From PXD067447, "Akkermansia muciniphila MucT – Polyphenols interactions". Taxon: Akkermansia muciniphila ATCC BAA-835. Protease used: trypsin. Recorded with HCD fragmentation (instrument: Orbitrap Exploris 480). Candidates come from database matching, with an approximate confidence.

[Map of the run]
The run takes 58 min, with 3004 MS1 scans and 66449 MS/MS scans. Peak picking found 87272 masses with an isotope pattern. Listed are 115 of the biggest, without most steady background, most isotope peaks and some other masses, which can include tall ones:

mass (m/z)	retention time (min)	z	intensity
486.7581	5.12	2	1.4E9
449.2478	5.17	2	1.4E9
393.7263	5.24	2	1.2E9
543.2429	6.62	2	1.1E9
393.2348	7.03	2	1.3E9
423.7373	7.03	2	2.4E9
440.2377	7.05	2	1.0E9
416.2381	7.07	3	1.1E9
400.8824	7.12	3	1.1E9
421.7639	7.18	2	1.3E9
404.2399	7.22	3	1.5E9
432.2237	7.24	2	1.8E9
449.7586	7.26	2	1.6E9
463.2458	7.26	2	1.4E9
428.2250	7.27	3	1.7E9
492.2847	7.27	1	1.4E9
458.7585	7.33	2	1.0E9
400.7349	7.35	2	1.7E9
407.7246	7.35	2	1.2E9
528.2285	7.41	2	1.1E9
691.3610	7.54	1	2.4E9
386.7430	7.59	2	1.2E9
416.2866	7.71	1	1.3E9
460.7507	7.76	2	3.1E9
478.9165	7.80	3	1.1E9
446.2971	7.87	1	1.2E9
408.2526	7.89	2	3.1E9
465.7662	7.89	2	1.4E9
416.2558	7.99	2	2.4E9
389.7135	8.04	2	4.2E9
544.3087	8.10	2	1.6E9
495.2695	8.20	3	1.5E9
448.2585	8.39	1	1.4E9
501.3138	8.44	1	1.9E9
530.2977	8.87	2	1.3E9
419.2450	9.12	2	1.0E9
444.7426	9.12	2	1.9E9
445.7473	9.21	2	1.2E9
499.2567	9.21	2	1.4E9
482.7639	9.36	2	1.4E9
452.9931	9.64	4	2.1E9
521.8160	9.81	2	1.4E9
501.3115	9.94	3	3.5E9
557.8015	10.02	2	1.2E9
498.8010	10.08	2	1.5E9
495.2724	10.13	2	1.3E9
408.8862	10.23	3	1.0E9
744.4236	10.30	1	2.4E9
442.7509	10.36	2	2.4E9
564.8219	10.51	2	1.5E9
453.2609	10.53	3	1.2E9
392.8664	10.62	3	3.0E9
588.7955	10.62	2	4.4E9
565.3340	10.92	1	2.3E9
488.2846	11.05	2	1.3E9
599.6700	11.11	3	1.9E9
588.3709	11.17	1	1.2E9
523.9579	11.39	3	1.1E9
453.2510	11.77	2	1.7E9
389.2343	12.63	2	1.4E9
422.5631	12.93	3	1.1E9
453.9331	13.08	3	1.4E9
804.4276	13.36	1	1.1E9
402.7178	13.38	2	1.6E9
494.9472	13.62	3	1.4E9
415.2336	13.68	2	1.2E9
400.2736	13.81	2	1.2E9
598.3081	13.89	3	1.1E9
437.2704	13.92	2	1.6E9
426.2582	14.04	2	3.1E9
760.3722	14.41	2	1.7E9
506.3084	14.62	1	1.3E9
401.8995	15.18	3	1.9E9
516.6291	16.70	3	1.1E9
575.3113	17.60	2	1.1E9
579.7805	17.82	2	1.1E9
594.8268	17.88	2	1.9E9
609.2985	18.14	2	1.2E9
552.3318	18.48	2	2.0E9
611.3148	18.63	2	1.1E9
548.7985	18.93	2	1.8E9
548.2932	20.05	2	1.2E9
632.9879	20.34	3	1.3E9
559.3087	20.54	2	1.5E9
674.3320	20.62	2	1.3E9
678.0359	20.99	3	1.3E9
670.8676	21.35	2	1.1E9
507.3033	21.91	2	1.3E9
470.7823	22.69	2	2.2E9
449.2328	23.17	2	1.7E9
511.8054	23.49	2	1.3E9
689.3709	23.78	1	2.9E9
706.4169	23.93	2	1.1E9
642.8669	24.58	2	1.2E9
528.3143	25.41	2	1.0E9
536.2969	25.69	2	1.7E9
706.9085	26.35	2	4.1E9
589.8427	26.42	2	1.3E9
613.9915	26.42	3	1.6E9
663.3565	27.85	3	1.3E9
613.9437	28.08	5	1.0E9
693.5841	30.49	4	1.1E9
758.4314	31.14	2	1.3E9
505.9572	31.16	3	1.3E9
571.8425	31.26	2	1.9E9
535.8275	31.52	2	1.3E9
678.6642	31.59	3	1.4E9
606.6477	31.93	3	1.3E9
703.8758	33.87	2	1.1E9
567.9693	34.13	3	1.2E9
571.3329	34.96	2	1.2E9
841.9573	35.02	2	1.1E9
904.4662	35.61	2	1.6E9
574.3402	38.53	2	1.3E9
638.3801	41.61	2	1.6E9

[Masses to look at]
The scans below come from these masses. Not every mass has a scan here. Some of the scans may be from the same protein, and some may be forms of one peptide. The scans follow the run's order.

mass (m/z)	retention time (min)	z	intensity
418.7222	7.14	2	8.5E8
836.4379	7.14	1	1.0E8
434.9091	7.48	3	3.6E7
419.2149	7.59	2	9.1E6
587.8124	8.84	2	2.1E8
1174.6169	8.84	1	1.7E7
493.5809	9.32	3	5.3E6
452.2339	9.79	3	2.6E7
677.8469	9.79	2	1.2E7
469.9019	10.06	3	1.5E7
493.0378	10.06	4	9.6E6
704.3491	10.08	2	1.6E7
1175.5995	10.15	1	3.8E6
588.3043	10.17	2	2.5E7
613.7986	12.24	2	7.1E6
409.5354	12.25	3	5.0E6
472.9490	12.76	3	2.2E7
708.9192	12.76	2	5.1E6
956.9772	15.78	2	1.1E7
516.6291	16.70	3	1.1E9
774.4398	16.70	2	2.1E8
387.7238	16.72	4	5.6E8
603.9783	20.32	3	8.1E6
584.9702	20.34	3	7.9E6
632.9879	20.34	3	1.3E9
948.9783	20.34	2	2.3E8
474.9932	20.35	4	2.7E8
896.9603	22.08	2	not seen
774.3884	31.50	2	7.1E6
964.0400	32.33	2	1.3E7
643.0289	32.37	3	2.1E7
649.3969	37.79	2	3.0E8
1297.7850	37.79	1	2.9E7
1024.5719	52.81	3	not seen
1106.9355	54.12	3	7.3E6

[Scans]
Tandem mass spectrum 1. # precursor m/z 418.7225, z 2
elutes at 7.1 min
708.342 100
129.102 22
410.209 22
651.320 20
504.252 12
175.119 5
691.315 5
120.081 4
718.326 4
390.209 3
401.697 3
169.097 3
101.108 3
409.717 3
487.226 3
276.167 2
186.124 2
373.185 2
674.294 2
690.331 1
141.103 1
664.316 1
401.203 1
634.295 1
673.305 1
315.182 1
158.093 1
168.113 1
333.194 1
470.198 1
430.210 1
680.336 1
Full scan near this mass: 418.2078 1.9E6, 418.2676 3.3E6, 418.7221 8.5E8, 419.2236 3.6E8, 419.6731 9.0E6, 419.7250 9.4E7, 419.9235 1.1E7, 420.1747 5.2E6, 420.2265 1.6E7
Putative peptide: KGFNNTR
Conf.: confident
From: Large ribosomal subunit protein uL15 (rplO, B2UQM8)
Fragment assignments: [(708.342, "y6"), (410.209, "p-17^2"), (651.320, "y5"), (504.252, "y4"), (175.119, "y1"), (691.315, "y6-17"), (120.081, "F immonium"), (390.209, "y3"), (169.097, "b2-17"), (101.108, "a1"), (409.717, "p-18^2"), (487.226, "y4-17"), (276.167, "y2"), (186.124, "b2"), (373.185, "y3-17"), (690.331, "y6-18"), (634.295, "y5-17"), (315.182, "b3-18"), (158.093, "y1-17"), (168.113, "b2-18"), (333.194, "b3"), (430.210, "b4-17")]

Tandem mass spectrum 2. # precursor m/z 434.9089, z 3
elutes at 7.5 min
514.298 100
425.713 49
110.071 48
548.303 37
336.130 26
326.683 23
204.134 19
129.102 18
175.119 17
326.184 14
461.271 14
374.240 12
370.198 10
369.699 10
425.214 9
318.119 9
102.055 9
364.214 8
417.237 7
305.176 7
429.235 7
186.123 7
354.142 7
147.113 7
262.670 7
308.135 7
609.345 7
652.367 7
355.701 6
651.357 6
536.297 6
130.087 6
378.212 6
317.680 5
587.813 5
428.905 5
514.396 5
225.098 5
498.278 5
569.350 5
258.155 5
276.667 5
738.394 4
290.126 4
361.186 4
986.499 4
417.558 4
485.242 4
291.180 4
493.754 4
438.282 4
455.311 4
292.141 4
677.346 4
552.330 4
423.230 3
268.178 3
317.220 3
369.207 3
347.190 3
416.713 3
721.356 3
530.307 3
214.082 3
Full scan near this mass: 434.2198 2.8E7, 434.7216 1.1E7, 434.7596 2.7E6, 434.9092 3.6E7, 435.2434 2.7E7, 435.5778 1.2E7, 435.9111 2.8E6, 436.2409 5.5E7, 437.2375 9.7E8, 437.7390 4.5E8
Putative peptide: KRLGNGESSGLGK
Conf.: confident
From: Large ribosomal subunit protein uL15 (rplO, B2UQM8)
Fragment assignments: [(548.303, "y6"), (204.134, "y2"), (129.102, "y1-18"), (461.271, "y5"), (374.240, "y4"), (369.699, "b7-17^2"), (102.055, "E immonium"), (305.176, "b6-17^2"), (429.235, "p-17^3"), (186.123, "y2-18"), (147.113, "y1"), (609.345, "b6-17"), (130.087, "y1-17"), (378.212, "b7^2"), (587.813, "y12^2"), (428.905, "p-18^3"), (569.350, "b5"), (276.667, "b5-17^2"), (738.394, "b7-17"), (986.499, "b10"), (485.242, "b10-17^2"), (493.754, "b10^2"), (438.282, "b4-17"), (455.311, "b4"), (677.346, "y7"), (552.330, "b5-17"), (268.178, "b2-17"), (317.220, "y3"), (369.207, "b7-18^2")]

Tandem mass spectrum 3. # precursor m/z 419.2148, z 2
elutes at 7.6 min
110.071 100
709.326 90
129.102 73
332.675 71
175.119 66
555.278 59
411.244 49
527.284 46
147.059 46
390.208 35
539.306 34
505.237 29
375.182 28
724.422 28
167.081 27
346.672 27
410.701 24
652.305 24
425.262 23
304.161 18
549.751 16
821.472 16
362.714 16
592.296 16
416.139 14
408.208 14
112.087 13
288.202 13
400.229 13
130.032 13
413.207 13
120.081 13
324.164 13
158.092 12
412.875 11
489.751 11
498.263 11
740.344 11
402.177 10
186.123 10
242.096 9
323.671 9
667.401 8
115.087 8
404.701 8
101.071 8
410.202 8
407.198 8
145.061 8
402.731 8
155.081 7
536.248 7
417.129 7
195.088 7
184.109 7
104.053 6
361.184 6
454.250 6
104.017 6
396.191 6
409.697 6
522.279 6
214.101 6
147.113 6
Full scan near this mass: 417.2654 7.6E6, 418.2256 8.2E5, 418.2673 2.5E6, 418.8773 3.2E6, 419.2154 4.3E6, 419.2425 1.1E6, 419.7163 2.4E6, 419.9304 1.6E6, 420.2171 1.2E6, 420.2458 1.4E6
Compared with scan 1, the neutral mass is about 0.98 Da heavier. The peaks in common include that scan's b2, y1 and y3. Shifted by that mass: that scan's y4 to 505.237, y5 to 652.305, y6 to 709.326.
Putative peptide: KGFN[+0.9840]NTR
Conf.: confident
From: Large ribosomal subunit protein uL15 (rplO, B2UQM8)
Fragment assignments: [(709.326, "y6"), (175.119, "y1"), (390.208, "y3"), (505.237, "y4"), (410.701, "p-17^2"), (652.305, "y5"), (112.087, "R-17 immonium"), (120.081, "F immonium"), (158.092, "y1-17"), (186.123, "b2")]

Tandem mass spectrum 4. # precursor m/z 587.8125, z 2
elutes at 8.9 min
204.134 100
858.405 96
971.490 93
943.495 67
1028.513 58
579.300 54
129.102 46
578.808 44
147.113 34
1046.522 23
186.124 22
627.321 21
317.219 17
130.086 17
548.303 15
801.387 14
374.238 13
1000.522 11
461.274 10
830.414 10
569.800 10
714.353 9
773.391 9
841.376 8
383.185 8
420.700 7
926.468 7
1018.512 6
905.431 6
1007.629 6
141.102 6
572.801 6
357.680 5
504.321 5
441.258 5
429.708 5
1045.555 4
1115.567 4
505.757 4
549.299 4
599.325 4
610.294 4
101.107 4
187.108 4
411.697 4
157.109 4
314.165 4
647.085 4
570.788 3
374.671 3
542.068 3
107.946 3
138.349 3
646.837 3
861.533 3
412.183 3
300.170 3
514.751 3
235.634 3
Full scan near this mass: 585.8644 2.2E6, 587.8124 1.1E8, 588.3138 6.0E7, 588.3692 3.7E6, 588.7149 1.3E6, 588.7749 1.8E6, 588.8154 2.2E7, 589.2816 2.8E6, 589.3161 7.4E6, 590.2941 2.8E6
Compared with scan 2, this peptide measures about 128.09 Da lighter. The peaks in common include that scan's y1, y2, y3, y4, y5 and y6. Moved by the same mass, divided by the ion's charge: that scan's b5 to 441.258 (b4 here), b7^2 to 314.165 (b6^2 here), b10 to 858.405 (b9 here), b10^2 to 429.708 (b9^2 here).
Putative peptide: RLGNGESSGLGK
Conf.: confident
From: Large ribosomal subunit protein uL15 (rplO, B2UQM8)
Fragment assignments: [(204.134, "y2"), (858.405, "b9"), (971.490, "b10"), (943.495, "a10"), (1028.513, "b11"), (579.300, "p-17^2"), (129.102, "y1-18"), (578.808, "p-18^2"), (147.113, "y1"), (186.124, "y2-18"), (627.321, "b6"), (317.219, "y3"), (130.086, "y1-17"), (548.303, "y6"), (801.387, "b8"), (374.238, "y4"), (1000.522, "a11"), (461.274, "y5"), (830.414, "a9"), (714.353, "b7"), (773.391, "a8"), (841.376, "b9-17"), (420.700, "b9-18^2"), (1018.512, "y11"), (905.431, "y10"), (357.680, "b7^2"), (441.258, "b4"), (429.708, "b9^2"), (505.757, "b11-18^2"), (599.325, "a6"), (610.294, "b6-17"), (101.107, "K immonium"), (187.108, "y2-17"), (314.165, "b6^2")]

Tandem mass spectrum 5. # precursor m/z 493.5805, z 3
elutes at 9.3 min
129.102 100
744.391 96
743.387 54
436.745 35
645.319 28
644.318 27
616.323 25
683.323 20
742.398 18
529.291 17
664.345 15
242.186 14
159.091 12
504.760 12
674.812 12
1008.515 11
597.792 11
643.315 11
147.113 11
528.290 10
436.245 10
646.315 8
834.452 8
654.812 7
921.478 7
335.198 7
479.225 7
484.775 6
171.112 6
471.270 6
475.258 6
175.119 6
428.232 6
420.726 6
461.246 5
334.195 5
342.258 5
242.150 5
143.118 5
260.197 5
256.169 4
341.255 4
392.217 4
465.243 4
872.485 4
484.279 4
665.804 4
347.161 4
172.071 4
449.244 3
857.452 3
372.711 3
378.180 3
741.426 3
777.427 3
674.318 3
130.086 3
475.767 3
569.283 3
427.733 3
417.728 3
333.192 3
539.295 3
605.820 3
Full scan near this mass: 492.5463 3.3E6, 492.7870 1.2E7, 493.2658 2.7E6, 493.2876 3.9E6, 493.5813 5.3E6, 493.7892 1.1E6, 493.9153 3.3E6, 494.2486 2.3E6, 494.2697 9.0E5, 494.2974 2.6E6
Putative peptide: LGNGESSGLGKTC[+71.0371]GK
Conf.: likely
From: Large ribosomal subunit protein uL15 (rplO, B2UQM8), if the peptide is right
Fragment assignments: [(129.102, "y1-18"), (683.323, "y14^2"), (664.345, "y6"), (504.760, "y10^2"), (674.812, "y14-17^2"), (1008.515, "y10"), (597.792, "y12^2"), (147.113, "y1"), (834.452, "y8"), (654.812, "y13^2"), (921.478, "y9"), (479.225, "y4"), (171.112, "b2"), (461.246, "y9^2"), (143.118, "a2"), (378.180, "y3"), (777.427, "y7"), (674.318, "y14-18^2"), (130.086, "y1-17"), (569.283, "y11^2"), (417.728, "y8^2")]

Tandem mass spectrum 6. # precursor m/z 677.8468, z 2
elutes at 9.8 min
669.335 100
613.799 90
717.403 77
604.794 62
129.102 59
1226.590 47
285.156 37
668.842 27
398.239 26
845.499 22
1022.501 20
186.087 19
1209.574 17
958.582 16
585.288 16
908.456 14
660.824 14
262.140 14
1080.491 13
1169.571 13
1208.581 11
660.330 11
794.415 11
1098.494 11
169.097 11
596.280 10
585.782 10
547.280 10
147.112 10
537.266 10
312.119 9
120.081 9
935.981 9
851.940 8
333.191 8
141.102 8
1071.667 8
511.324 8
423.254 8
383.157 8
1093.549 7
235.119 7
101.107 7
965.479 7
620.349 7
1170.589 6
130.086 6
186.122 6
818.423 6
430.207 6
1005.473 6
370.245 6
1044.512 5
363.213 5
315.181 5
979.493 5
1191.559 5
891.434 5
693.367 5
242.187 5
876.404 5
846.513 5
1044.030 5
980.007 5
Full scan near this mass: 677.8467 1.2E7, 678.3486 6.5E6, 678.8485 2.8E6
Against scan 1, this peptide measures about 518.25 Da heavier. The peaks in common include scan 1's b2 and b3. Shifted by that mass: scan 1's y1 to 693.367 (y5 here), y2 to 794.415 (y6 here), y3 to 908.456 (y7 here), y4 to 1022.501 (y8 here), y5 to 1169.571 (y9 here).
Putative peptide: KGFNNTRFQDK
Conf.: confident
From: Large ribosomal subunit protein uL15 (rplO, B2UQM8)
Fragment assignments: [(669.335, "p-17^2"), (613.799, "y10^2"), (604.794, "b10^2"), (129.102, "y1-18"), (1226.590, "y10"), (668.842, "p-18^2"), (1022.501, "y8"), (1209.574, "y10-17"), (585.288, "y9^2"), (908.456, "y7"), (262.140, "y2"), (1169.571, "y9"), (1208.581, "b10"), (794.415, "y6"), (169.097, "b2-17"), (596.280, "b10-17^2"), (547.280, "b9^2"), (147.112, "y1"), (537.266, "y4"), (120.081, "F immonium"), (333.191, "b3"), (1093.549, "b9"), (101.107, "a1"), (130.086, "y1-17"), (186.122, "b2"), (818.423, "b7"), (430.207, "b4-17"), (1005.473, "y8-17"), (315.181, "b3-18"), (1191.559, "b10-17"), (891.434, "y7-17"), (693.367, "y5")]

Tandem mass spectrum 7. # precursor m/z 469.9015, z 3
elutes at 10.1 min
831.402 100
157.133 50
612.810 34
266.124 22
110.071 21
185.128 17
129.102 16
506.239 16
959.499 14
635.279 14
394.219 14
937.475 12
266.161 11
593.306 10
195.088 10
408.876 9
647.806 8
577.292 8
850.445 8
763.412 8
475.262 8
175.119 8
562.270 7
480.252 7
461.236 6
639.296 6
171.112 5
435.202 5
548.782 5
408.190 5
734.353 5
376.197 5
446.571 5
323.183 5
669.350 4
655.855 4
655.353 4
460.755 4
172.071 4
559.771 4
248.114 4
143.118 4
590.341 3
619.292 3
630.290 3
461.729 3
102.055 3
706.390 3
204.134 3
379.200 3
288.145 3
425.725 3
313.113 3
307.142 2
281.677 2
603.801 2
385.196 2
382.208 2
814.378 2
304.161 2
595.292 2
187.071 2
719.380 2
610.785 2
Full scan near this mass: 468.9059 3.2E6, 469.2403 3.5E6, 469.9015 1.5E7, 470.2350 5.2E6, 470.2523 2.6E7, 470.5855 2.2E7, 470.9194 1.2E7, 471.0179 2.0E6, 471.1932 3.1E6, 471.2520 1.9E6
Putative peptide: LGNGESSGLGKTCGK
Conf.: confident
From: Large ribosomal subunit protein uL15 (rplO, B2UQM8)
Fragment assignments: [(129.102, "y1-18"), (937.475, "y10"), (593.306, "y6"), (647.806, "y14^2"), (850.445, "y9"), (763.412, "y8"), (562.270, "y12^2"), (639.296, "y14-17^2"), (171.112, "b2"), (408.190, "y4"), (143.118, "a2"), (619.292, "y13^2"), (102.055, "E immonium"), (706.390, "y7"), (204.134, "y2"), (425.725, "y9^2"), (307.142, "y3"), (382.208, "y8^2"), (610.785, "y13-17^2")]
Another precursor seems to contribute: ALAGHKPVEAMER [z=3] - y1 175.119, b2 185.128, y2 304.161, y3 435.202, y4 506.239, y5 635.279, y6 734.353, y7 831.402, y8 959.499

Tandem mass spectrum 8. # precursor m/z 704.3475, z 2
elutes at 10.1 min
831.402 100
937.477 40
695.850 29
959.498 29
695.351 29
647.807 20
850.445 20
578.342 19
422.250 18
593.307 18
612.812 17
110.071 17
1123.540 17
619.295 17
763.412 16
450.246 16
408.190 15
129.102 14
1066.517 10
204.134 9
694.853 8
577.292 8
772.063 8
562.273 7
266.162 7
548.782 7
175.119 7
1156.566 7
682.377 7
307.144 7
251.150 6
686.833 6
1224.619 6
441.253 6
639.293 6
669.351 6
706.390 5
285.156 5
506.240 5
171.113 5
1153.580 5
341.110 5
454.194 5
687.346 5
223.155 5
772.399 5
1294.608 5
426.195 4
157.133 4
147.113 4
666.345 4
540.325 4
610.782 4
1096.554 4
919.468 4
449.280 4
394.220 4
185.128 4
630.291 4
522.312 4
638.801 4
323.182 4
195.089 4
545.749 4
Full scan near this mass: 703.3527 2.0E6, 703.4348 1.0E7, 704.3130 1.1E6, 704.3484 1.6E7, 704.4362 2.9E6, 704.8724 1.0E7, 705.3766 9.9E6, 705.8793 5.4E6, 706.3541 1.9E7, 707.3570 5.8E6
The same neutral mass as scan 7, in a different charge state and at about the same time. The peaks in common include scan 7's y6, y7, y8, y9, y10, y12^2, y13^2 and y14^2.
Putative peptide: LGNGESSGLGKTCGK
Conf.: confident
From: Large ribosomal subunit protein uL15 (rplO, B2UQM8)
Fragment assignments: [(937.477, "y10"), (647.807, "y14^2"), (850.445, "y9"), (593.307, "y6"), (1123.540, "y12"), (619.295, "y13^2"), (763.412, "y8"), (408.190, "y4"), (129.102, "y1-18"), (1066.517, "y11"), (204.134, "y2"), (562.273, "y12^2"), (307.144, "y3"), (639.293, "y14-17^2"), (706.390, "y7"), (285.156, "b3"), (171.113, "b2"), (454.194, "b5-17"), (1294.608, "y14"), (147.113, "y1"), (610.782, "y13-17^2"), (919.468, "y10-18"), (638.801, "y14-18^2")]
Another precursor seems to contribute: ALAGHKPVEAMER [z=2] - y1 175.119, b2 185.128, b5 450.246, y4 506.240, b6 578.342, y7 831.402, y8 959.498, y9 1096.554, y10 1153.580, y11 1224.619

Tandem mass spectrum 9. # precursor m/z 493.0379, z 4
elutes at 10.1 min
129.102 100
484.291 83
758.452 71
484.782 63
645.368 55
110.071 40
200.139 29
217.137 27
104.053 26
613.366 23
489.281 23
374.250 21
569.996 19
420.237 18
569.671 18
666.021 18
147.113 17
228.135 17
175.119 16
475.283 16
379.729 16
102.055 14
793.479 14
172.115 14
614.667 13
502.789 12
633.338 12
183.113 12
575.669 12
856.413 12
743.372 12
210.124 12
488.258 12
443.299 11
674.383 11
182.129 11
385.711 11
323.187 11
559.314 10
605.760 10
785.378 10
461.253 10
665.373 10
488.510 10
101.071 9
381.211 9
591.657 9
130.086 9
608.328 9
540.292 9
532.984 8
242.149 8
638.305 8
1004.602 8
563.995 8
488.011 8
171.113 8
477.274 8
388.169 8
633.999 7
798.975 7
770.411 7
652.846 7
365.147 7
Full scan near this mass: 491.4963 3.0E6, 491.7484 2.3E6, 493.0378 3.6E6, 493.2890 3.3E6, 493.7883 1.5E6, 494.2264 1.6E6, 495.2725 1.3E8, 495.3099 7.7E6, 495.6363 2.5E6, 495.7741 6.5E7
Putative peptide: MLQLHTIKPNPGAKHRK
Conf.: probable
From: Large ribosomal subunit protein uL15 (rplO, B2UQM8)
Fragment assignments: [(129.102, "y1-18"), (110.071, "H immonium"), (217.137, "a2"), (104.053, "M immonium"), (613.366, "y16^3"), (147.113, "y1"), (793.479, "y7"), (502.789, "y9^2"), (575.669, "y15^3"), (101.071, "Q immonium"), (130.086, "y1-17"), (532.984, "y14^3"), (798.975, "y14^2")]

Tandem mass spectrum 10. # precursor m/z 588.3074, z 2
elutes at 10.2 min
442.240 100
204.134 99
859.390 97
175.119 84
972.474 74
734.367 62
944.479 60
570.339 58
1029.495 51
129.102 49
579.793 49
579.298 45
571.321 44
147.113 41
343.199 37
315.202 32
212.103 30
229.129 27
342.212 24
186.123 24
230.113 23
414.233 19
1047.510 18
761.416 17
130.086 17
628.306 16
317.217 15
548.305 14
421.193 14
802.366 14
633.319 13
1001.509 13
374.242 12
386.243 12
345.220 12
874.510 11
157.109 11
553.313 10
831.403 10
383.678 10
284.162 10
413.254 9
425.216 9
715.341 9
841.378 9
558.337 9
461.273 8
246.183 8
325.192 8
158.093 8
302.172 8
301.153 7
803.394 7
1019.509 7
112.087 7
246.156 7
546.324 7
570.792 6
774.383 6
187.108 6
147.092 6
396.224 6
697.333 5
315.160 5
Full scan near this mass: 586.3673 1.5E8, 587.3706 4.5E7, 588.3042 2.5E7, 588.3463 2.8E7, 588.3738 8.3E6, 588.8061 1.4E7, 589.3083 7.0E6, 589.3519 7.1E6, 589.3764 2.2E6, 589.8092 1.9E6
Relative to scan 4, the neutral mass is about 0.99 Da heavier. Recurring here: scan 4's y1, y2, y3, y4, y5 and y6. Shifted by that mass: scan 4's b4 to 442.240, b6 to 628.306, b7 to 715.341, b8 to 802.366, b9 to 859.390.
Putative peptide: RLGN[+0.9840]GESSGLGK
Conf.: confident
From: Large ribosomal subunit protein uL15 (rplO, B2UQM8)
Fragment assignments: [(442.240, "b4"), (204.134, "y2"), (859.390, "b9"), (972.474, "b10"), (734.367, "y8"), (944.479, "a10"), (1029.495, "b11"), (129.102, "y1-18"), (579.793, "p-17^2"), (579.298, "p-18^2"), (147.113, "y1"), (186.123, "y2-18"), (130.086, "y1-17"), (628.306, "b6"), (317.217, "y3"), (548.305, "y6"), (421.193, "b9-18^2"), (802.366, "b8"), (374.242, "y4"), (425.216, "b4-17"), (715.341, "b7"), (841.378, "b9-18"), (461.273, "y5"), (1019.509, "y11"), (112.087, "R-17 immonium"), (187.108, "y2-17"), (697.333, "b7-18")]

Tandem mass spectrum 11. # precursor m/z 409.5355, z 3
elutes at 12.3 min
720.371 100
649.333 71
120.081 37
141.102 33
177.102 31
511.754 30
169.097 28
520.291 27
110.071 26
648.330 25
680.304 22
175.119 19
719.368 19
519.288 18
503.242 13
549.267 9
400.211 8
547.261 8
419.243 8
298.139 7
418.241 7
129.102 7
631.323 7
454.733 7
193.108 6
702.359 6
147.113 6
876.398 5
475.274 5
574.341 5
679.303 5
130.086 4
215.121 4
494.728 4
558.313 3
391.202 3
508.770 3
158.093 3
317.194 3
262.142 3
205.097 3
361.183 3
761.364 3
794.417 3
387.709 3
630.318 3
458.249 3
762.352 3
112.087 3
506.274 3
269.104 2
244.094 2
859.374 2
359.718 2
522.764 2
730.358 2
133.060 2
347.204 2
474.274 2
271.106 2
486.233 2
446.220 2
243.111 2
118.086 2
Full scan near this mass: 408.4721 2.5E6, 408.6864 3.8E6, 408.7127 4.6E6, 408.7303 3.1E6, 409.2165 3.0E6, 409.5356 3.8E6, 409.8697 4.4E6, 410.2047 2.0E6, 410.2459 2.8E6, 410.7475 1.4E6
Compared with scan 6, this peptide measures about 128.09 Da lighter. The peaks in common include scan 6's y1, y2 and y6. Moved by the same mass: that scan's b3 to 205.097 (b2 here).
Putative peptide: GFNNTRFQDK
Conf.: confident
From: Large ribosomal subunit protein uL15 (rplO, B2UQM8)
Fragment assignments: [(120.081, "F immonium"), (177.102, "a2"), (511.754, "y8^2"), (503.242, "y8-17^2"), (129.102, "y1-18"), (454.733, "y7^2"), (147.113, "y1"), (130.086, "y1-17"), (262.142, "y2"), (205.097, "b2"), (794.417, "y6"), (112.087, "R-17 immonium"), (446.220, "y7-17^2")]

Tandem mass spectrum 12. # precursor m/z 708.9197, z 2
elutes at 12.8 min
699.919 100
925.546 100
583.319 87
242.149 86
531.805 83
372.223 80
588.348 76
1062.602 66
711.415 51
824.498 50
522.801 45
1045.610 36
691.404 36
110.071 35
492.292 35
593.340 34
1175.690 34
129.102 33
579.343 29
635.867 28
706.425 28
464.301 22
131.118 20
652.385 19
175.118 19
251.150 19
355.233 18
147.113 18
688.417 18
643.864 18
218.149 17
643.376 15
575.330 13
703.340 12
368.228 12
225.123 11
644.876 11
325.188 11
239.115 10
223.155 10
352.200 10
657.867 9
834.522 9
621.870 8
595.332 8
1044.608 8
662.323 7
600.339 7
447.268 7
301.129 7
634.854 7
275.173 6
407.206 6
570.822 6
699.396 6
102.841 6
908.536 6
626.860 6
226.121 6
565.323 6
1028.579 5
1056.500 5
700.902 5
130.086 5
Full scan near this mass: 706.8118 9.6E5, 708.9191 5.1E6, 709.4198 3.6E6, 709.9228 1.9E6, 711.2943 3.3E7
Putative peptide: LQLHTIKPNPGAK
Conf.: confident
From: Large ribosomal subunit protein uL15 (rplO, B2UQM8)
Fragment assignments: [(699.919, "p-18^2"), (925.546, "y9"), (583.319, "y6"), (242.149, "b2"), (531.805, "y10^2"), (372.223, "y4"), (588.348, "y11^2"), (1062.602, "y10"), (711.415, "y7"), (824.498, "y8"), (522.801, "y10-18^2"), (1045.610, "b9"), (110.071, "H immonium"), (492.292, "b4"), (593.340, "b5"), (1175.690, "y11"), (129.102, "y1-18"), (579.343, "y11-18^2"), (635.867, "b12^2"), (706.425, "b6"), (464.301, "a4"), (251.150, "internal LH"), (355.233, "b3"), (147.113, "y1"), (688.417, "b6-18"), (643.864, "y12-17^2"), (218.149, "y2"), (643.376, "y12-18^2"), (575.330, "b5-18"), (225.123, "b2-17"), (239.115, "internal HT"), (223.155, "internal LH-28"), (352.200, "internal LHT"), (834.522, "b7"), (275.173, "y3"), (626.860, "b12-18^2"), (1028.579, "b9-17"), (130.086, "y1-17")]

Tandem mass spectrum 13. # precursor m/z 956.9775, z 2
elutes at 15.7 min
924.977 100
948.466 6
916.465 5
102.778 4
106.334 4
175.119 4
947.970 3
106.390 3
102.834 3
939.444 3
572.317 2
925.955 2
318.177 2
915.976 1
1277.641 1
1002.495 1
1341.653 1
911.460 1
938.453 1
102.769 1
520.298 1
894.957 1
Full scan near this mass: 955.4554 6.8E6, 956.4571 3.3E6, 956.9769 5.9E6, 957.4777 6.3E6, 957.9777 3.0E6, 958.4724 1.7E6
Putative peptide: SGGTIRPGFEGGQM[+15.9949]PLHR
Conf.: possible
From: Large ribosomal subunit protein uL15 (rplO, B2UQM8), if the peptide is right
Fragment assignments: [(924.977, "p-64^2"), (948.466, "p-17^2"), (175.119, "y1"), (947.970, "p-18^2"), (572.317, "b6"), (1277.641, "y12-64"), (1002.495, "b10"), (1341.653, "y12"), (911.460, "y8")]

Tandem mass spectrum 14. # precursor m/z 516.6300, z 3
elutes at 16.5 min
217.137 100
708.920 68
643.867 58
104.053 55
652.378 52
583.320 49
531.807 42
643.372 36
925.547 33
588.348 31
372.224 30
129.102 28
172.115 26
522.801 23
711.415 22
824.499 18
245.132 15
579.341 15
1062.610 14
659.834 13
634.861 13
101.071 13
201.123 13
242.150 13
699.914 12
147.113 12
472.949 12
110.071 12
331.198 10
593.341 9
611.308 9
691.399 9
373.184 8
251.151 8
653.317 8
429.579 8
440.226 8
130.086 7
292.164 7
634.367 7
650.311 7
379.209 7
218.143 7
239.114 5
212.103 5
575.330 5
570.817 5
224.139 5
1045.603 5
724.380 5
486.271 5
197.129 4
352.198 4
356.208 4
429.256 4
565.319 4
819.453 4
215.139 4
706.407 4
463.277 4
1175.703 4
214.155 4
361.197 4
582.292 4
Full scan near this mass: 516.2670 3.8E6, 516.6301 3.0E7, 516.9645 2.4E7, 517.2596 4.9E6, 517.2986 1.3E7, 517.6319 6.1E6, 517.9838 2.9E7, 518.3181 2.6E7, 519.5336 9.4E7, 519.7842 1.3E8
Compared with scan 12, the neutral mass is about 131.04 Da heavier. The peaks in common include that scan's y1, y4, y6, y7, y8, y9 and y11^2. Moved by the same mass: that scan's b3 to 486.271 (b4 here), b5 to 724.380 (b6 here).
Putative peptide: MLQLHTIKPNPGAK
Conf.: confident
From: Large ribosomal subunit protein uL15 (rplO, B2UQM8)
Fragment assignments: [(217.137, "a2"), (708.920, "y13^2"), (643.867, "y12-17^2"), (104.053, "M immonium"), (652.378, "y12^2"), (583.320, "y6"), (531.807, "b9^2"), (643.372, "y12-18^2"), (925.547, "y9"), (588.348, "y11^2"), (372.224, "y4"), (129.102, "y1-18"), (522.801, "b9-18^2"), (711.415, "y7"), (824.499, "y8"), (245.132, "b2"), (579.341, "y11-18^2"), (1062.610, "b9"), (101.071, "Q immonium"), (201.123, "y2-17"), (242.150, "internal LQ"), (699.914, "y13-18^2"), (147.113, "y1"), (472.949, "y13^3"), (110.071, "H immonium"), (251.151, "internal LH"), (130.086, "y1-17"), (292.164, "y6^2"), (379.209, "internal QLH"), (239.114, "internal HT"), (212.103, "internal PN"), (724.380, "b6"), (486.271, "b4"), (197.129, "internal TI-18"), (352.198, "internal LHT"), (356.208, "y7^2"), (819.453, "b7-18"), (215.139, "internal TI"), (463.277, "y9^2"), (214.155, "internal LQ-28")]

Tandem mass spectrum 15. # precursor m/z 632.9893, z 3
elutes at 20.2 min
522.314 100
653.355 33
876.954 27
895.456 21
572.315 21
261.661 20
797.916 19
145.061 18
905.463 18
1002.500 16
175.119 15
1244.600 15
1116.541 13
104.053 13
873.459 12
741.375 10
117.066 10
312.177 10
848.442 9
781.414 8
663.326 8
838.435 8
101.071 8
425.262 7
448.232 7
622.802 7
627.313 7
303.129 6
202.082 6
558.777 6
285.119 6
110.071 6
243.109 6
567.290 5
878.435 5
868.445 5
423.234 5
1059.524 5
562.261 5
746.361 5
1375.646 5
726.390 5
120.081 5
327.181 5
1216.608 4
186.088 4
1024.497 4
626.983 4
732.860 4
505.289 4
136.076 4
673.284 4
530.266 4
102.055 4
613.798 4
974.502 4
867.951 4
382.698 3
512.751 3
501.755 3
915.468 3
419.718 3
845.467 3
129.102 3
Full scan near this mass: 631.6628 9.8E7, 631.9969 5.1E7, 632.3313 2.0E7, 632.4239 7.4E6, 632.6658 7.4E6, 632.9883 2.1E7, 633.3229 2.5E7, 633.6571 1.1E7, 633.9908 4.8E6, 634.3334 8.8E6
Putative peptide: SGGTIRPGFEGGQMPLHR
Conf.: confident
From: Large ribosomal subunit protein uL15 (rplO, B2UQM8)
Fragment assignments: [(522.314, "y4"), (653.355, "y5"), (876.954, "y16^2"), (895.456, "y8"), (572.315, "b6"), (261.661, "y4^2"), (797.916, "y14^2"), (145.061, "b2"), (905.463, "y17^2"), (1002.500, "b10"), (175.119, "y1"), (1244.600, "b13"), (1116.541, "b12"), (104.053, "M immonium"), (873.459, "b9"), (741.375, "y13^2"), (117.066, "a2"), (312.177, "y2"), (848.442, "y15^2"), (781.414, "y6"), (663.326, "y12^2"), (838.435, "y7"), (101.071, "Q immonium"), (425.262, "y3"), (448.232, "y8^2"), (622.802, "b13^2"), (627.313, "p-17^3"), (303.129, "b4"), (202.082, "b3"), (558.777, "b12^2"), (285.119, "b4-18"), (110.071, "H immonium"), (243.109, "internal GGQ"), (878.435, "y8-17"), (868.445, "y16-17^2"), (1059.524, "b11"), (1375.646, "b14"), (726.390, "b8"), (120.081, "F immonium"), (327.181, "y5^2"), (1216.608, "a13"), (186.088, "internal GQ"), (1024.497, "y9"), (626.983, "p-18^3"), (732.860, "y13-17^2"), (505.289, "y4-17"), (530.266, "b11^2"), (102.055, "E immonium"), (613.798, "b13-18^2"), (974.502, "a10"), (867.951, "y16-18^2"), (382.698, "y6-17^2"), (512.751, "y9^2"), (501.755, "b10^2"), (419.718, "y7^2"), (845.467, "a9")]

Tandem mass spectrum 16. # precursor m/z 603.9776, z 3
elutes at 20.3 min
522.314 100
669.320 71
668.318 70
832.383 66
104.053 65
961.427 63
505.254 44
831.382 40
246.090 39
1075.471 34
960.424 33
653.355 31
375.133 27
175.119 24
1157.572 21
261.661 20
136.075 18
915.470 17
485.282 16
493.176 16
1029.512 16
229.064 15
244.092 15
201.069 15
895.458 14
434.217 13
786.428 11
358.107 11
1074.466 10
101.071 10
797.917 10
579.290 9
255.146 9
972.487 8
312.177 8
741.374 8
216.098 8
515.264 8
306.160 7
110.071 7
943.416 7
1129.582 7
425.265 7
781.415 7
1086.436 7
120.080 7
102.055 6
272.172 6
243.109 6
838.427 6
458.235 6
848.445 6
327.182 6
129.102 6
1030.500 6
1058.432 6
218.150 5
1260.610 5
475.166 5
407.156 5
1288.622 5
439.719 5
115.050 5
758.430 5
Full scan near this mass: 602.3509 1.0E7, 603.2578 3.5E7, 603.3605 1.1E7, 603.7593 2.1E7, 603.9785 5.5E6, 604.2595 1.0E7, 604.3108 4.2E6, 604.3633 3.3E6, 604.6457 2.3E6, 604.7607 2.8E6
Against scan 15, the neutral mass is about 87.04 Da lighter. The two peak together, so the shorter may have broken off the longer in the ion source. The peaks in common include that scan's y5, y5^2, y6, y7, y8, y13^2, y14^2 and y15^2. Shifted by that mass: that scan's b3 to 115.050 (b2 here), b4 to 216.098 (b3 here), b6 to 485.282 (b5 here), b9 to 786.428 (b8 here), b10 to 915.470 (b9 here).
Putative peptide: GGTIRPGFEGGQMPLHR
Conf.: confident
From: Large ribosomal subunit protein uL15 (rplO, B2UQM8)
Fragment assignments: [(522.314, "y4"), (104.053, "M immonium"), (653.355, "y5"), (175.119, "y1"), (1157.572, "b12"), (261.661, "y4^2"), (915.470, "b9"), (485.282, "b5"), (1029.512, "b11"), (244.092, "internal EGG"), (895.458, "y8"), (786.428, "b8"), (101.071, "Q immonium"), (797.917, "y14^2"), (579.290, "b12^2"), (972.487, "b10"), (312.177, "y2"), (741.374, "y13^2"), (216.098, "b3"), (515.264, "b11^2"), (110.071, "H immonium"), (1129.582, "a12"), (425.265, "y3"), (781.415, "y6"), (120.080, "F immonium"), (102.055, "E immonium"), (243.109, "internal GGQ"), (838.427, "y7"), (458.235, "b9^2"), (848.445, "y15^2"), (327.182, "y5^2"), (1260.610, "a13"), (1288.622, "b13"), (439.719, "y8-17^2"), (115.050, "b2"), (758.430, "a8")]

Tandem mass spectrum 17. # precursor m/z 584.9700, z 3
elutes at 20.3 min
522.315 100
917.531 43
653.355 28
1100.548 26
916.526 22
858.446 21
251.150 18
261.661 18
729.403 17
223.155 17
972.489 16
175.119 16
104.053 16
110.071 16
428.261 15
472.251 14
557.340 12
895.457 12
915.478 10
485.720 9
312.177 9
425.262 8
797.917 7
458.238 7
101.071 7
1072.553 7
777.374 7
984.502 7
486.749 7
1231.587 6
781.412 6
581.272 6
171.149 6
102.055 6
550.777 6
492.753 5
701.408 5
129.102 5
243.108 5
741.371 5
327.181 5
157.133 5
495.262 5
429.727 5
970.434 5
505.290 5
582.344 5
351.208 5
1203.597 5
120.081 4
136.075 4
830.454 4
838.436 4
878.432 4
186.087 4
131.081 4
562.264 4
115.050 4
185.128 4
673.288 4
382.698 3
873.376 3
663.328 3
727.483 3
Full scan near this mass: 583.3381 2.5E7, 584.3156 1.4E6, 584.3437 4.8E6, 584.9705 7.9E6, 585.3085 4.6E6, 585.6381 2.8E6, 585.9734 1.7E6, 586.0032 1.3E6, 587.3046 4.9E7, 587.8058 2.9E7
Compared with scan 16, the neutral mass is about 57.02 Da lighter. The two peak together, so the shorter may have broken off the longer in the ion source. The peaks in common include scan 16's y4^2, y5, y5^2, y6, y7, y8, y13^2 and y14^2. Moved by the same mass, divided by the ion's charge: scan 16's b5 to 428.261 (b4 here), b8 to 729.403 (b7 here), b9 to 858.446 (b8 here), b9^2 to 429.727 (b8^2 here), b11 to 972.489 (b10 here).
Putative peptide: GTIRPGFEGGQMPLHR
Conf.: confident
From: Large ribosomal subunit protein uL15 (rplO, B2UQM8)
Fragment assignments: [(522.315, "y4"), (653.355, "y5"), (1100.548, "b11"), (858.446, "b8"), (251.150, "internal LH"), (261.661, "y4^2"), (729.403, "b7"), (223.155, "internal LH-28"), (972.489, "b10"), (175.119, "y1"), (104.053, "M immonium"), (110.071, "H immonium"), (428.261, "b4"), (895.457, "y8"), (312.177, "y2"), (425.262, "y3"), (797.917, "y14^2"), (458.238, "b9^2"), (101.071, "Q immonium"), (1072.553, "a11"), (486.749, "b10^2"), (1231.587, "b12"), (781.412, "y6"), (102.055, "E immonium"), (550.777, "b11^2"), (701.408, "a7"), (243.108, "internal GGQ"), (741.371, "y13^2"), (327.181, "y5^2"), (429.727, "b8^2"), (505.290, "y4-17"), (1203.597, "a12"), (120.081, "F immonium"), (830.454, "a8"), (838.436, "y7"), (878.432, "y8-17"), (186.087, "internal GQ"), (131.081, "a2"), (115.050, "internal GG"), (382.698, "y6-17^2"), (663.328, "y12^2")]

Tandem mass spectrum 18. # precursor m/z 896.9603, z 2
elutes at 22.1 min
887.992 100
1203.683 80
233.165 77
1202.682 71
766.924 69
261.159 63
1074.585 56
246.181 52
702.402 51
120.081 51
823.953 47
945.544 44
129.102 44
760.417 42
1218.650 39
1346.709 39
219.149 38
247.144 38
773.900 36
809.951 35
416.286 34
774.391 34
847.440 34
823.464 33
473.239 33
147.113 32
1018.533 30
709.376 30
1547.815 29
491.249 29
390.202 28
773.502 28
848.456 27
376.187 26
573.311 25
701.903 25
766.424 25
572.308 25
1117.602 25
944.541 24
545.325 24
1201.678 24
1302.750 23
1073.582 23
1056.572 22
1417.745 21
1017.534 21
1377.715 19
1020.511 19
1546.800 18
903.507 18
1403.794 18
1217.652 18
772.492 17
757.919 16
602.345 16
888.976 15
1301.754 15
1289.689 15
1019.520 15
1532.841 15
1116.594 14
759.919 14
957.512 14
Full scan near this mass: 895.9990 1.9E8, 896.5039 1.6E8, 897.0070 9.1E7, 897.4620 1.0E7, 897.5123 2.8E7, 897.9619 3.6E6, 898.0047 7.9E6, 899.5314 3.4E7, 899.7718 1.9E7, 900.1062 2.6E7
Putative peptide: VFEAGATVDEN[+0.9840]TLRAAK
Conf.: likely
From: Large ribosomal subunit protein uL15 (rplO, B2UQM8), if the peptide is right
Fragment assignments: [(120.081, "F immonium"), (1218.650, "y11"), (1346.709, "y13"), (219.149, "a2"), (247.144, "b2"), (773.900, "y15^2"), (847.440, "y16^2"), (147.113, "y1"), (1018.533, "y9"), (709.376, "y14^2"), (1547.815, "y15 iso1"), (376.187, "b3"), (1117.602, "y10"), (1417.745, "y14"), (1546.800, "y15"), (903.507, "y8"), (1289.689, "y12")]

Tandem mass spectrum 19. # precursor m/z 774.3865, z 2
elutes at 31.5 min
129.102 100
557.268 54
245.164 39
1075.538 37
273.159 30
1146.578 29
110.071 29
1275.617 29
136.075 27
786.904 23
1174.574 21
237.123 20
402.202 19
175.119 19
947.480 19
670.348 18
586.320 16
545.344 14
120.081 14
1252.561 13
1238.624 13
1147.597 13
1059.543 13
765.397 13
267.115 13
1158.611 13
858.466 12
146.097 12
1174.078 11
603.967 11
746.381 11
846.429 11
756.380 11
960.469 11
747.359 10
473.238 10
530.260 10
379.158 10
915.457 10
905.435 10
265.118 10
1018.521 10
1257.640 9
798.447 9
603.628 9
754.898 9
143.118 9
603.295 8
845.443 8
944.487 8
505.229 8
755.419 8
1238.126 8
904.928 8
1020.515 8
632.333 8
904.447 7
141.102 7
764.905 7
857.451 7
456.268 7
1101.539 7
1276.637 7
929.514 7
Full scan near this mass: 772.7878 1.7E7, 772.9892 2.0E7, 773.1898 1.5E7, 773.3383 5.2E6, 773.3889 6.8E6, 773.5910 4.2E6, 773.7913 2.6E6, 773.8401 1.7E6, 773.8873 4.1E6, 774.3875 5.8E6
Putative peptide: [+26.0157]-VFEAGATVDENTLR
Conf.: probable
From: Large ribosomal subunit protein uL15 (rplO, B2UQM8)
Fragment assignments: [(245.164, "a2"), (1075.538, "y10"), (273.159, "b2"), (1146.578, "y11"), (1275.617, "y12"), (402.202, "b3"), (175.119, "y1"), (947.480, "y8"), (120.081, "F immonium"), (846.429, "y7"), (747.359, "y6"), (473.238, "b4"), (530.260, "b5"), (1018.521, "y9"), (632.333, "y5")]

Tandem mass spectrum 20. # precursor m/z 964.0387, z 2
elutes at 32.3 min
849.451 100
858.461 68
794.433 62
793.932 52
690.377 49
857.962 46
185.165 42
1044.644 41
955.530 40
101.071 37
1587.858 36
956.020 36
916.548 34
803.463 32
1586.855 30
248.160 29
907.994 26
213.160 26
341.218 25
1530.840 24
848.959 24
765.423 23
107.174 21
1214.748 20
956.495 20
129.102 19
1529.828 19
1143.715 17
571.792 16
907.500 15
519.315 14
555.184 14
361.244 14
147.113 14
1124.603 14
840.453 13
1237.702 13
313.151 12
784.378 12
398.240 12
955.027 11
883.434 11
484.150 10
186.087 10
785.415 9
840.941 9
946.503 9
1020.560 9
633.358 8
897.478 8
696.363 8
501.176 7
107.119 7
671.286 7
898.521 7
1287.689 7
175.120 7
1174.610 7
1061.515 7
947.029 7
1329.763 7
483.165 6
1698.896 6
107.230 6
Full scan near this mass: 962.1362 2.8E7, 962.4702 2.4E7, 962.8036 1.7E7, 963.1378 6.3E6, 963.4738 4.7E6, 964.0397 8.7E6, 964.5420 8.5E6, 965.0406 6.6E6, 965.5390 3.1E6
Putative peptide: LVQGPCDAVKLLGNGTLTK
Conf.: confident
From: Large ribosomal subunit protein uL15 (rplO, B2UQM8)
Fragment assignments: [(849.451, "y17-17^2"), (858.461, "y17^2 iso1"), (794.433, "y16^2 iso1"), (793.932, "y16^2"), (690.377, "y7"), (857.962, "y17^2"), (185.165, "a2"), (1044.644, "y10"), (955.530, "p-17^2"), (101.071, "Q immonium"), (1587.858, "y16 iso1"), (916.548, "y9"), (803.463, "y8"), (1586.855, "y16"), (248.160, "y2"), (907.994, "y18^2 iso1"), (213.160, "b2"), (341.218, "b3"), (1530.840, "y15 iso1"), (848.959, "y17-18^2"), (765.423, "y15^2"), (1214.748, "y12"), (129.102, "y1-18"), (1529.828, "y15"), (1143.715, "y11"), (907.500, "y18^2"), (519.315, "y5"), (361.244, "y3"), (147.113, "y1"), (1124.603, "b11"), (840.453, "b17^2"), (1237.702, "b12"), (398.240, "b4"), (955.027, "p-18^2"), (883.434, "b9"), (186.087, "internal QG"), (785.415, "y16-17^2"), (633.358, "y6"), (696.363, "b14-17^2"), (1329.763, "y13")]

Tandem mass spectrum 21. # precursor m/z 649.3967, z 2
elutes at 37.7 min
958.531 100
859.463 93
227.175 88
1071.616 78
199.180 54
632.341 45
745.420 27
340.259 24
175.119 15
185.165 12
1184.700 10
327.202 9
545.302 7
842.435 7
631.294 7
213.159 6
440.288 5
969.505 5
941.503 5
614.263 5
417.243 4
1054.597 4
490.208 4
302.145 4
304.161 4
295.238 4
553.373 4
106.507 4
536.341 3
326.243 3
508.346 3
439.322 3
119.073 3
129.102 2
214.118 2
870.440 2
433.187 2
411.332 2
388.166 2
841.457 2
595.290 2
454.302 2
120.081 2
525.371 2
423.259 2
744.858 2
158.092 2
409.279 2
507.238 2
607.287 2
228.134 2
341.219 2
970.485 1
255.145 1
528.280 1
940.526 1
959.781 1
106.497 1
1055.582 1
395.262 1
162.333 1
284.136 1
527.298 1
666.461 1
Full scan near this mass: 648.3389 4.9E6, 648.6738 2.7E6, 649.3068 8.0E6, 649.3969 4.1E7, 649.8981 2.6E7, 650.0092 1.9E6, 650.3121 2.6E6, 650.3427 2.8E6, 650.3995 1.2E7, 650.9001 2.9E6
Putative peptide: ILIVNLSQLER
Conf.: confident
From: Large ribosomal subunit protein uL15 (rplO, B2UQM8)
Fragment assignments: [(958.531, "y8"), (859.463, "y7"), (227.175, "b2"), (1071.616, "y9"), (199.180, "a2"), (632.341, "y5"), (745.420, "y6"), (340.259, "b3"), (175.119, "y1"), (185.165, "internal IV-28"), (1184.700, "y10"), (327.202, "internal IVN"), (545.302, "y4"), (842.435, "y7-17"), (213.159, "internal IV"), (440.288, "internal LIVN"), (941.503, "y8-17"), (417.243, "y3"), (1054.597, "y9-17"), (304.161, "y2"), (553.373, "b5"), (536.341, "b5-17"), (326.243, "internal LIV"), (214.118, "internal VN"), (841.457, "y7-18"), (158.092, "y1-17"), (228.134, "internal NL"), (528.280, "y4-17"), (940.526, "y8-18"), (527.298, "y4-18"), (666.461, "b6")]

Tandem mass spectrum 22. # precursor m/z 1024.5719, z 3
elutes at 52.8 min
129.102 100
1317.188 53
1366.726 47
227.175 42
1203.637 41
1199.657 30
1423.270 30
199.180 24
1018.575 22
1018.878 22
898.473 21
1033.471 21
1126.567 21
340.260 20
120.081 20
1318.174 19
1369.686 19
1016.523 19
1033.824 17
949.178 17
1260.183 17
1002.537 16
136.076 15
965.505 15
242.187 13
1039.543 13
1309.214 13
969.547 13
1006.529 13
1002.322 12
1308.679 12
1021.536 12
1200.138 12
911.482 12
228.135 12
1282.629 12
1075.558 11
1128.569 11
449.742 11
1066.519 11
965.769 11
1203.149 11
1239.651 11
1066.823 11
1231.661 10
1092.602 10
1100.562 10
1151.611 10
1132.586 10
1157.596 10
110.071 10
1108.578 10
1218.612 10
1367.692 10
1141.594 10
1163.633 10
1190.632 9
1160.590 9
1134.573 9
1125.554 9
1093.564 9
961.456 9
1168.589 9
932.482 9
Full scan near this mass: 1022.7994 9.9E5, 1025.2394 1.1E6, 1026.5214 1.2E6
Putative peptide: ILIVNLSQLERVFEAGATVDEN[+0.9840]TLRAAK
Conf.: unlikely
From: Large ribosomal subunit protein uL15 (rplO, B2UQM8), if the peptide is right
Fragment assignments: [(129.102, "y1-18"), (1317.188, "y24^2"), (1366.726, "y25^2"), (227.175, "b2"), (1203.637, "y22^2"), (1423.270, "y26^2"), (199.180, "a2"), (1018.575, "p-18^3"), (1018.878, "p-17^3"), (340.260, "b3"), (120.081, "F immonium"), (949.178, "y26^3"), (1260.183, "y23^2"), (1039.543, "y19^2"), (969.547, "b18-17^2"), (1308.679, "y24-17^2"), (911.482, "y25^3"), (1100.562, "y10-17"), (1151.611, "y21-17^2"), (1218.612, "y11")]

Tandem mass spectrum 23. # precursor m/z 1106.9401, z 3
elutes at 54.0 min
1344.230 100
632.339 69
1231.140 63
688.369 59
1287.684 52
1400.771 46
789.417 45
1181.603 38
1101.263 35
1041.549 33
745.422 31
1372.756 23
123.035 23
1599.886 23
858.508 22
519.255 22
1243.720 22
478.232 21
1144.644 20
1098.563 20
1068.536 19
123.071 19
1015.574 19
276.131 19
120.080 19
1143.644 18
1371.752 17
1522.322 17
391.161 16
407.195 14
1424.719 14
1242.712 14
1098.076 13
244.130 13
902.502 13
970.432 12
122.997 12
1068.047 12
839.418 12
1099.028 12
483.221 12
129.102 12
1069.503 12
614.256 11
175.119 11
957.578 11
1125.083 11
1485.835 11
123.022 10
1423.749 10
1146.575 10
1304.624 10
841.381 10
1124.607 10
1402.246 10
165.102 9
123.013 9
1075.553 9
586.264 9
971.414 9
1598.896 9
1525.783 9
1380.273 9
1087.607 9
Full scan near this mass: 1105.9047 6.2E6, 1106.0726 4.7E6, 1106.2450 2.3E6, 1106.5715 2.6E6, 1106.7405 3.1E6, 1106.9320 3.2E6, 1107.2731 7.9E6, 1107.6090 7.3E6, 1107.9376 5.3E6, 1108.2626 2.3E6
Relative to scan 19, the neutral mass is about 1771.04 Da heavier. Shared peaks include scan 19's y1, y10 and y11.
Putative peptide: FQDKILIVNLSQLERVFEAGATVDENTLR
Conf.: probable
From: Large ribosomal subunit protein uL15 (rplO, B2UQM8)
Fragment assignments: [(1344.230, "b24^2"), (632.339, "b5"), (1231.140, "y22^2"), (1287.684, "y23^2"), (1400.771, "y25^2"), (1181.603, "y21^2"), (1101.263, "p-17^3"), (745.422, "b6"), (858.508, "b7"), (519.255, "b4"), (276.131, "b2"), (120.080, "F immonium"), (1522.322, "y27^2"), (391.161, "b3"), (244.130, "internal DK"), (1068.047, "y19^2"), (839.418, "y15^2"), (175.119, "y1"), (957.578, "b8"), (1146.575, "y11"), (1075.553, "y10")]

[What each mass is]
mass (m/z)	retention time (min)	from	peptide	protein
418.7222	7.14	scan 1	KGFNNTR	rplO
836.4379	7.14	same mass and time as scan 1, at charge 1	KGFNNTR	rplO
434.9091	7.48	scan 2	KRLGNGESSGLGK	rplO
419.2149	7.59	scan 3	KGFN[+0.9840]NTR	rplO
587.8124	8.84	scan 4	RLGNGESSGLGK	rplO
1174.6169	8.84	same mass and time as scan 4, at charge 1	RLGNGESSGLGK	rplO
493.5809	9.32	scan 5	LGNGESSGLGKTC[+71.0371]GK (uncertain)	rplO, if the peptide is right
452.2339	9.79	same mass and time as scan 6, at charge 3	KGFNNTRFQDK	rplO
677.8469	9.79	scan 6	KGFNNTRFQDK	rplO
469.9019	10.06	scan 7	LGNGESSGLGKTCGK	rplO
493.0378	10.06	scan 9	MLQLHTIKPNPGAKHRK	rplO
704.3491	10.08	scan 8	LGNGESSGLGKTCGK	rplO
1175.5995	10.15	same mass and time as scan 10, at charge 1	RLGN[+0.9840]GESSGLGK	rplO
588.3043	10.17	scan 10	RLGN[+0.9840]GESSGLGK	rplO
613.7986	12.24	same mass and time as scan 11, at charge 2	GFNNTRFQDK	rplO
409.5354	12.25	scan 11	GFNNTRFQDK	rplO
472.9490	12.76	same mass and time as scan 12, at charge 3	LQLHTIKPNPGAK	rplO
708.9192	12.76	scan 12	LQLHTIKPNPGAK	rplO
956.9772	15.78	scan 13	SGGTIRPGFEGGQM[+15.9949]PLHR (uncertain)	rplO, if the peptide is right
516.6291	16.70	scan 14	MLQLHTIKPNPGAK	rplO
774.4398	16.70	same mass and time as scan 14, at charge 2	MLQLHTIKPNPGAK	rplO
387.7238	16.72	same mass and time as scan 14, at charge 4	MLQLHTIKPNPGAK	rplO
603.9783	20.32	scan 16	GGTIRPGFEGGQMPLHR	rplO
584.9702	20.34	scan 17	GTIRPGFEGGQMPLHR	rplO
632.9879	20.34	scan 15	SGGTIRPGFEGGQMPLHR	rplO
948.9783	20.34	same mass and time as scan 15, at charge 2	SGGTIRPGFEGGQMPLHR	rplO
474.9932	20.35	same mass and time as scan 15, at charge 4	SGGTIRPGFEGGQMPLHR	rplO
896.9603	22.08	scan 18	VFEAGATVDEN[+0.9840]TLRAAK (uncertain)	rplO, if the peptide is right
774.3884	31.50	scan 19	[+26.0157]-VFEAGATVDENTLR	rplO
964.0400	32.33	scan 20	LVQGPCDAVKLLGNGTLTK	rplO
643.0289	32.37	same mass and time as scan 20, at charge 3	LVQGPCDAVKLLGNGTLTK	rplO
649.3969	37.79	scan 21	ILIVNLSQLER	rplO
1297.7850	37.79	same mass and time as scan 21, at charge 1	ILIVNLSQLER	rplO
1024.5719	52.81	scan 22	ILIVNLSQLERVFEAGATVDEN[+0.9840]TLRAAK (only a guess)	rplO, if the peptide is right
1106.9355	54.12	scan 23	FQDKILIVNLSQLERVFEAGATVDENTLR	rplO

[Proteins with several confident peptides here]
- Scans 1, 2, 3, 4, 6, 7, 8, 9, 10, 11, 12, 14, 15, 16, 17, 19, 20, 21 and 23: 16 peptides of Large ribosomal subunit protein uL15 (rplO, B2UQM8). These scans cover residues 1-34, 43-60, 65-100 and 104-122 of its 152 residues. Scans 5, 13, 18 and 22 may belong here too.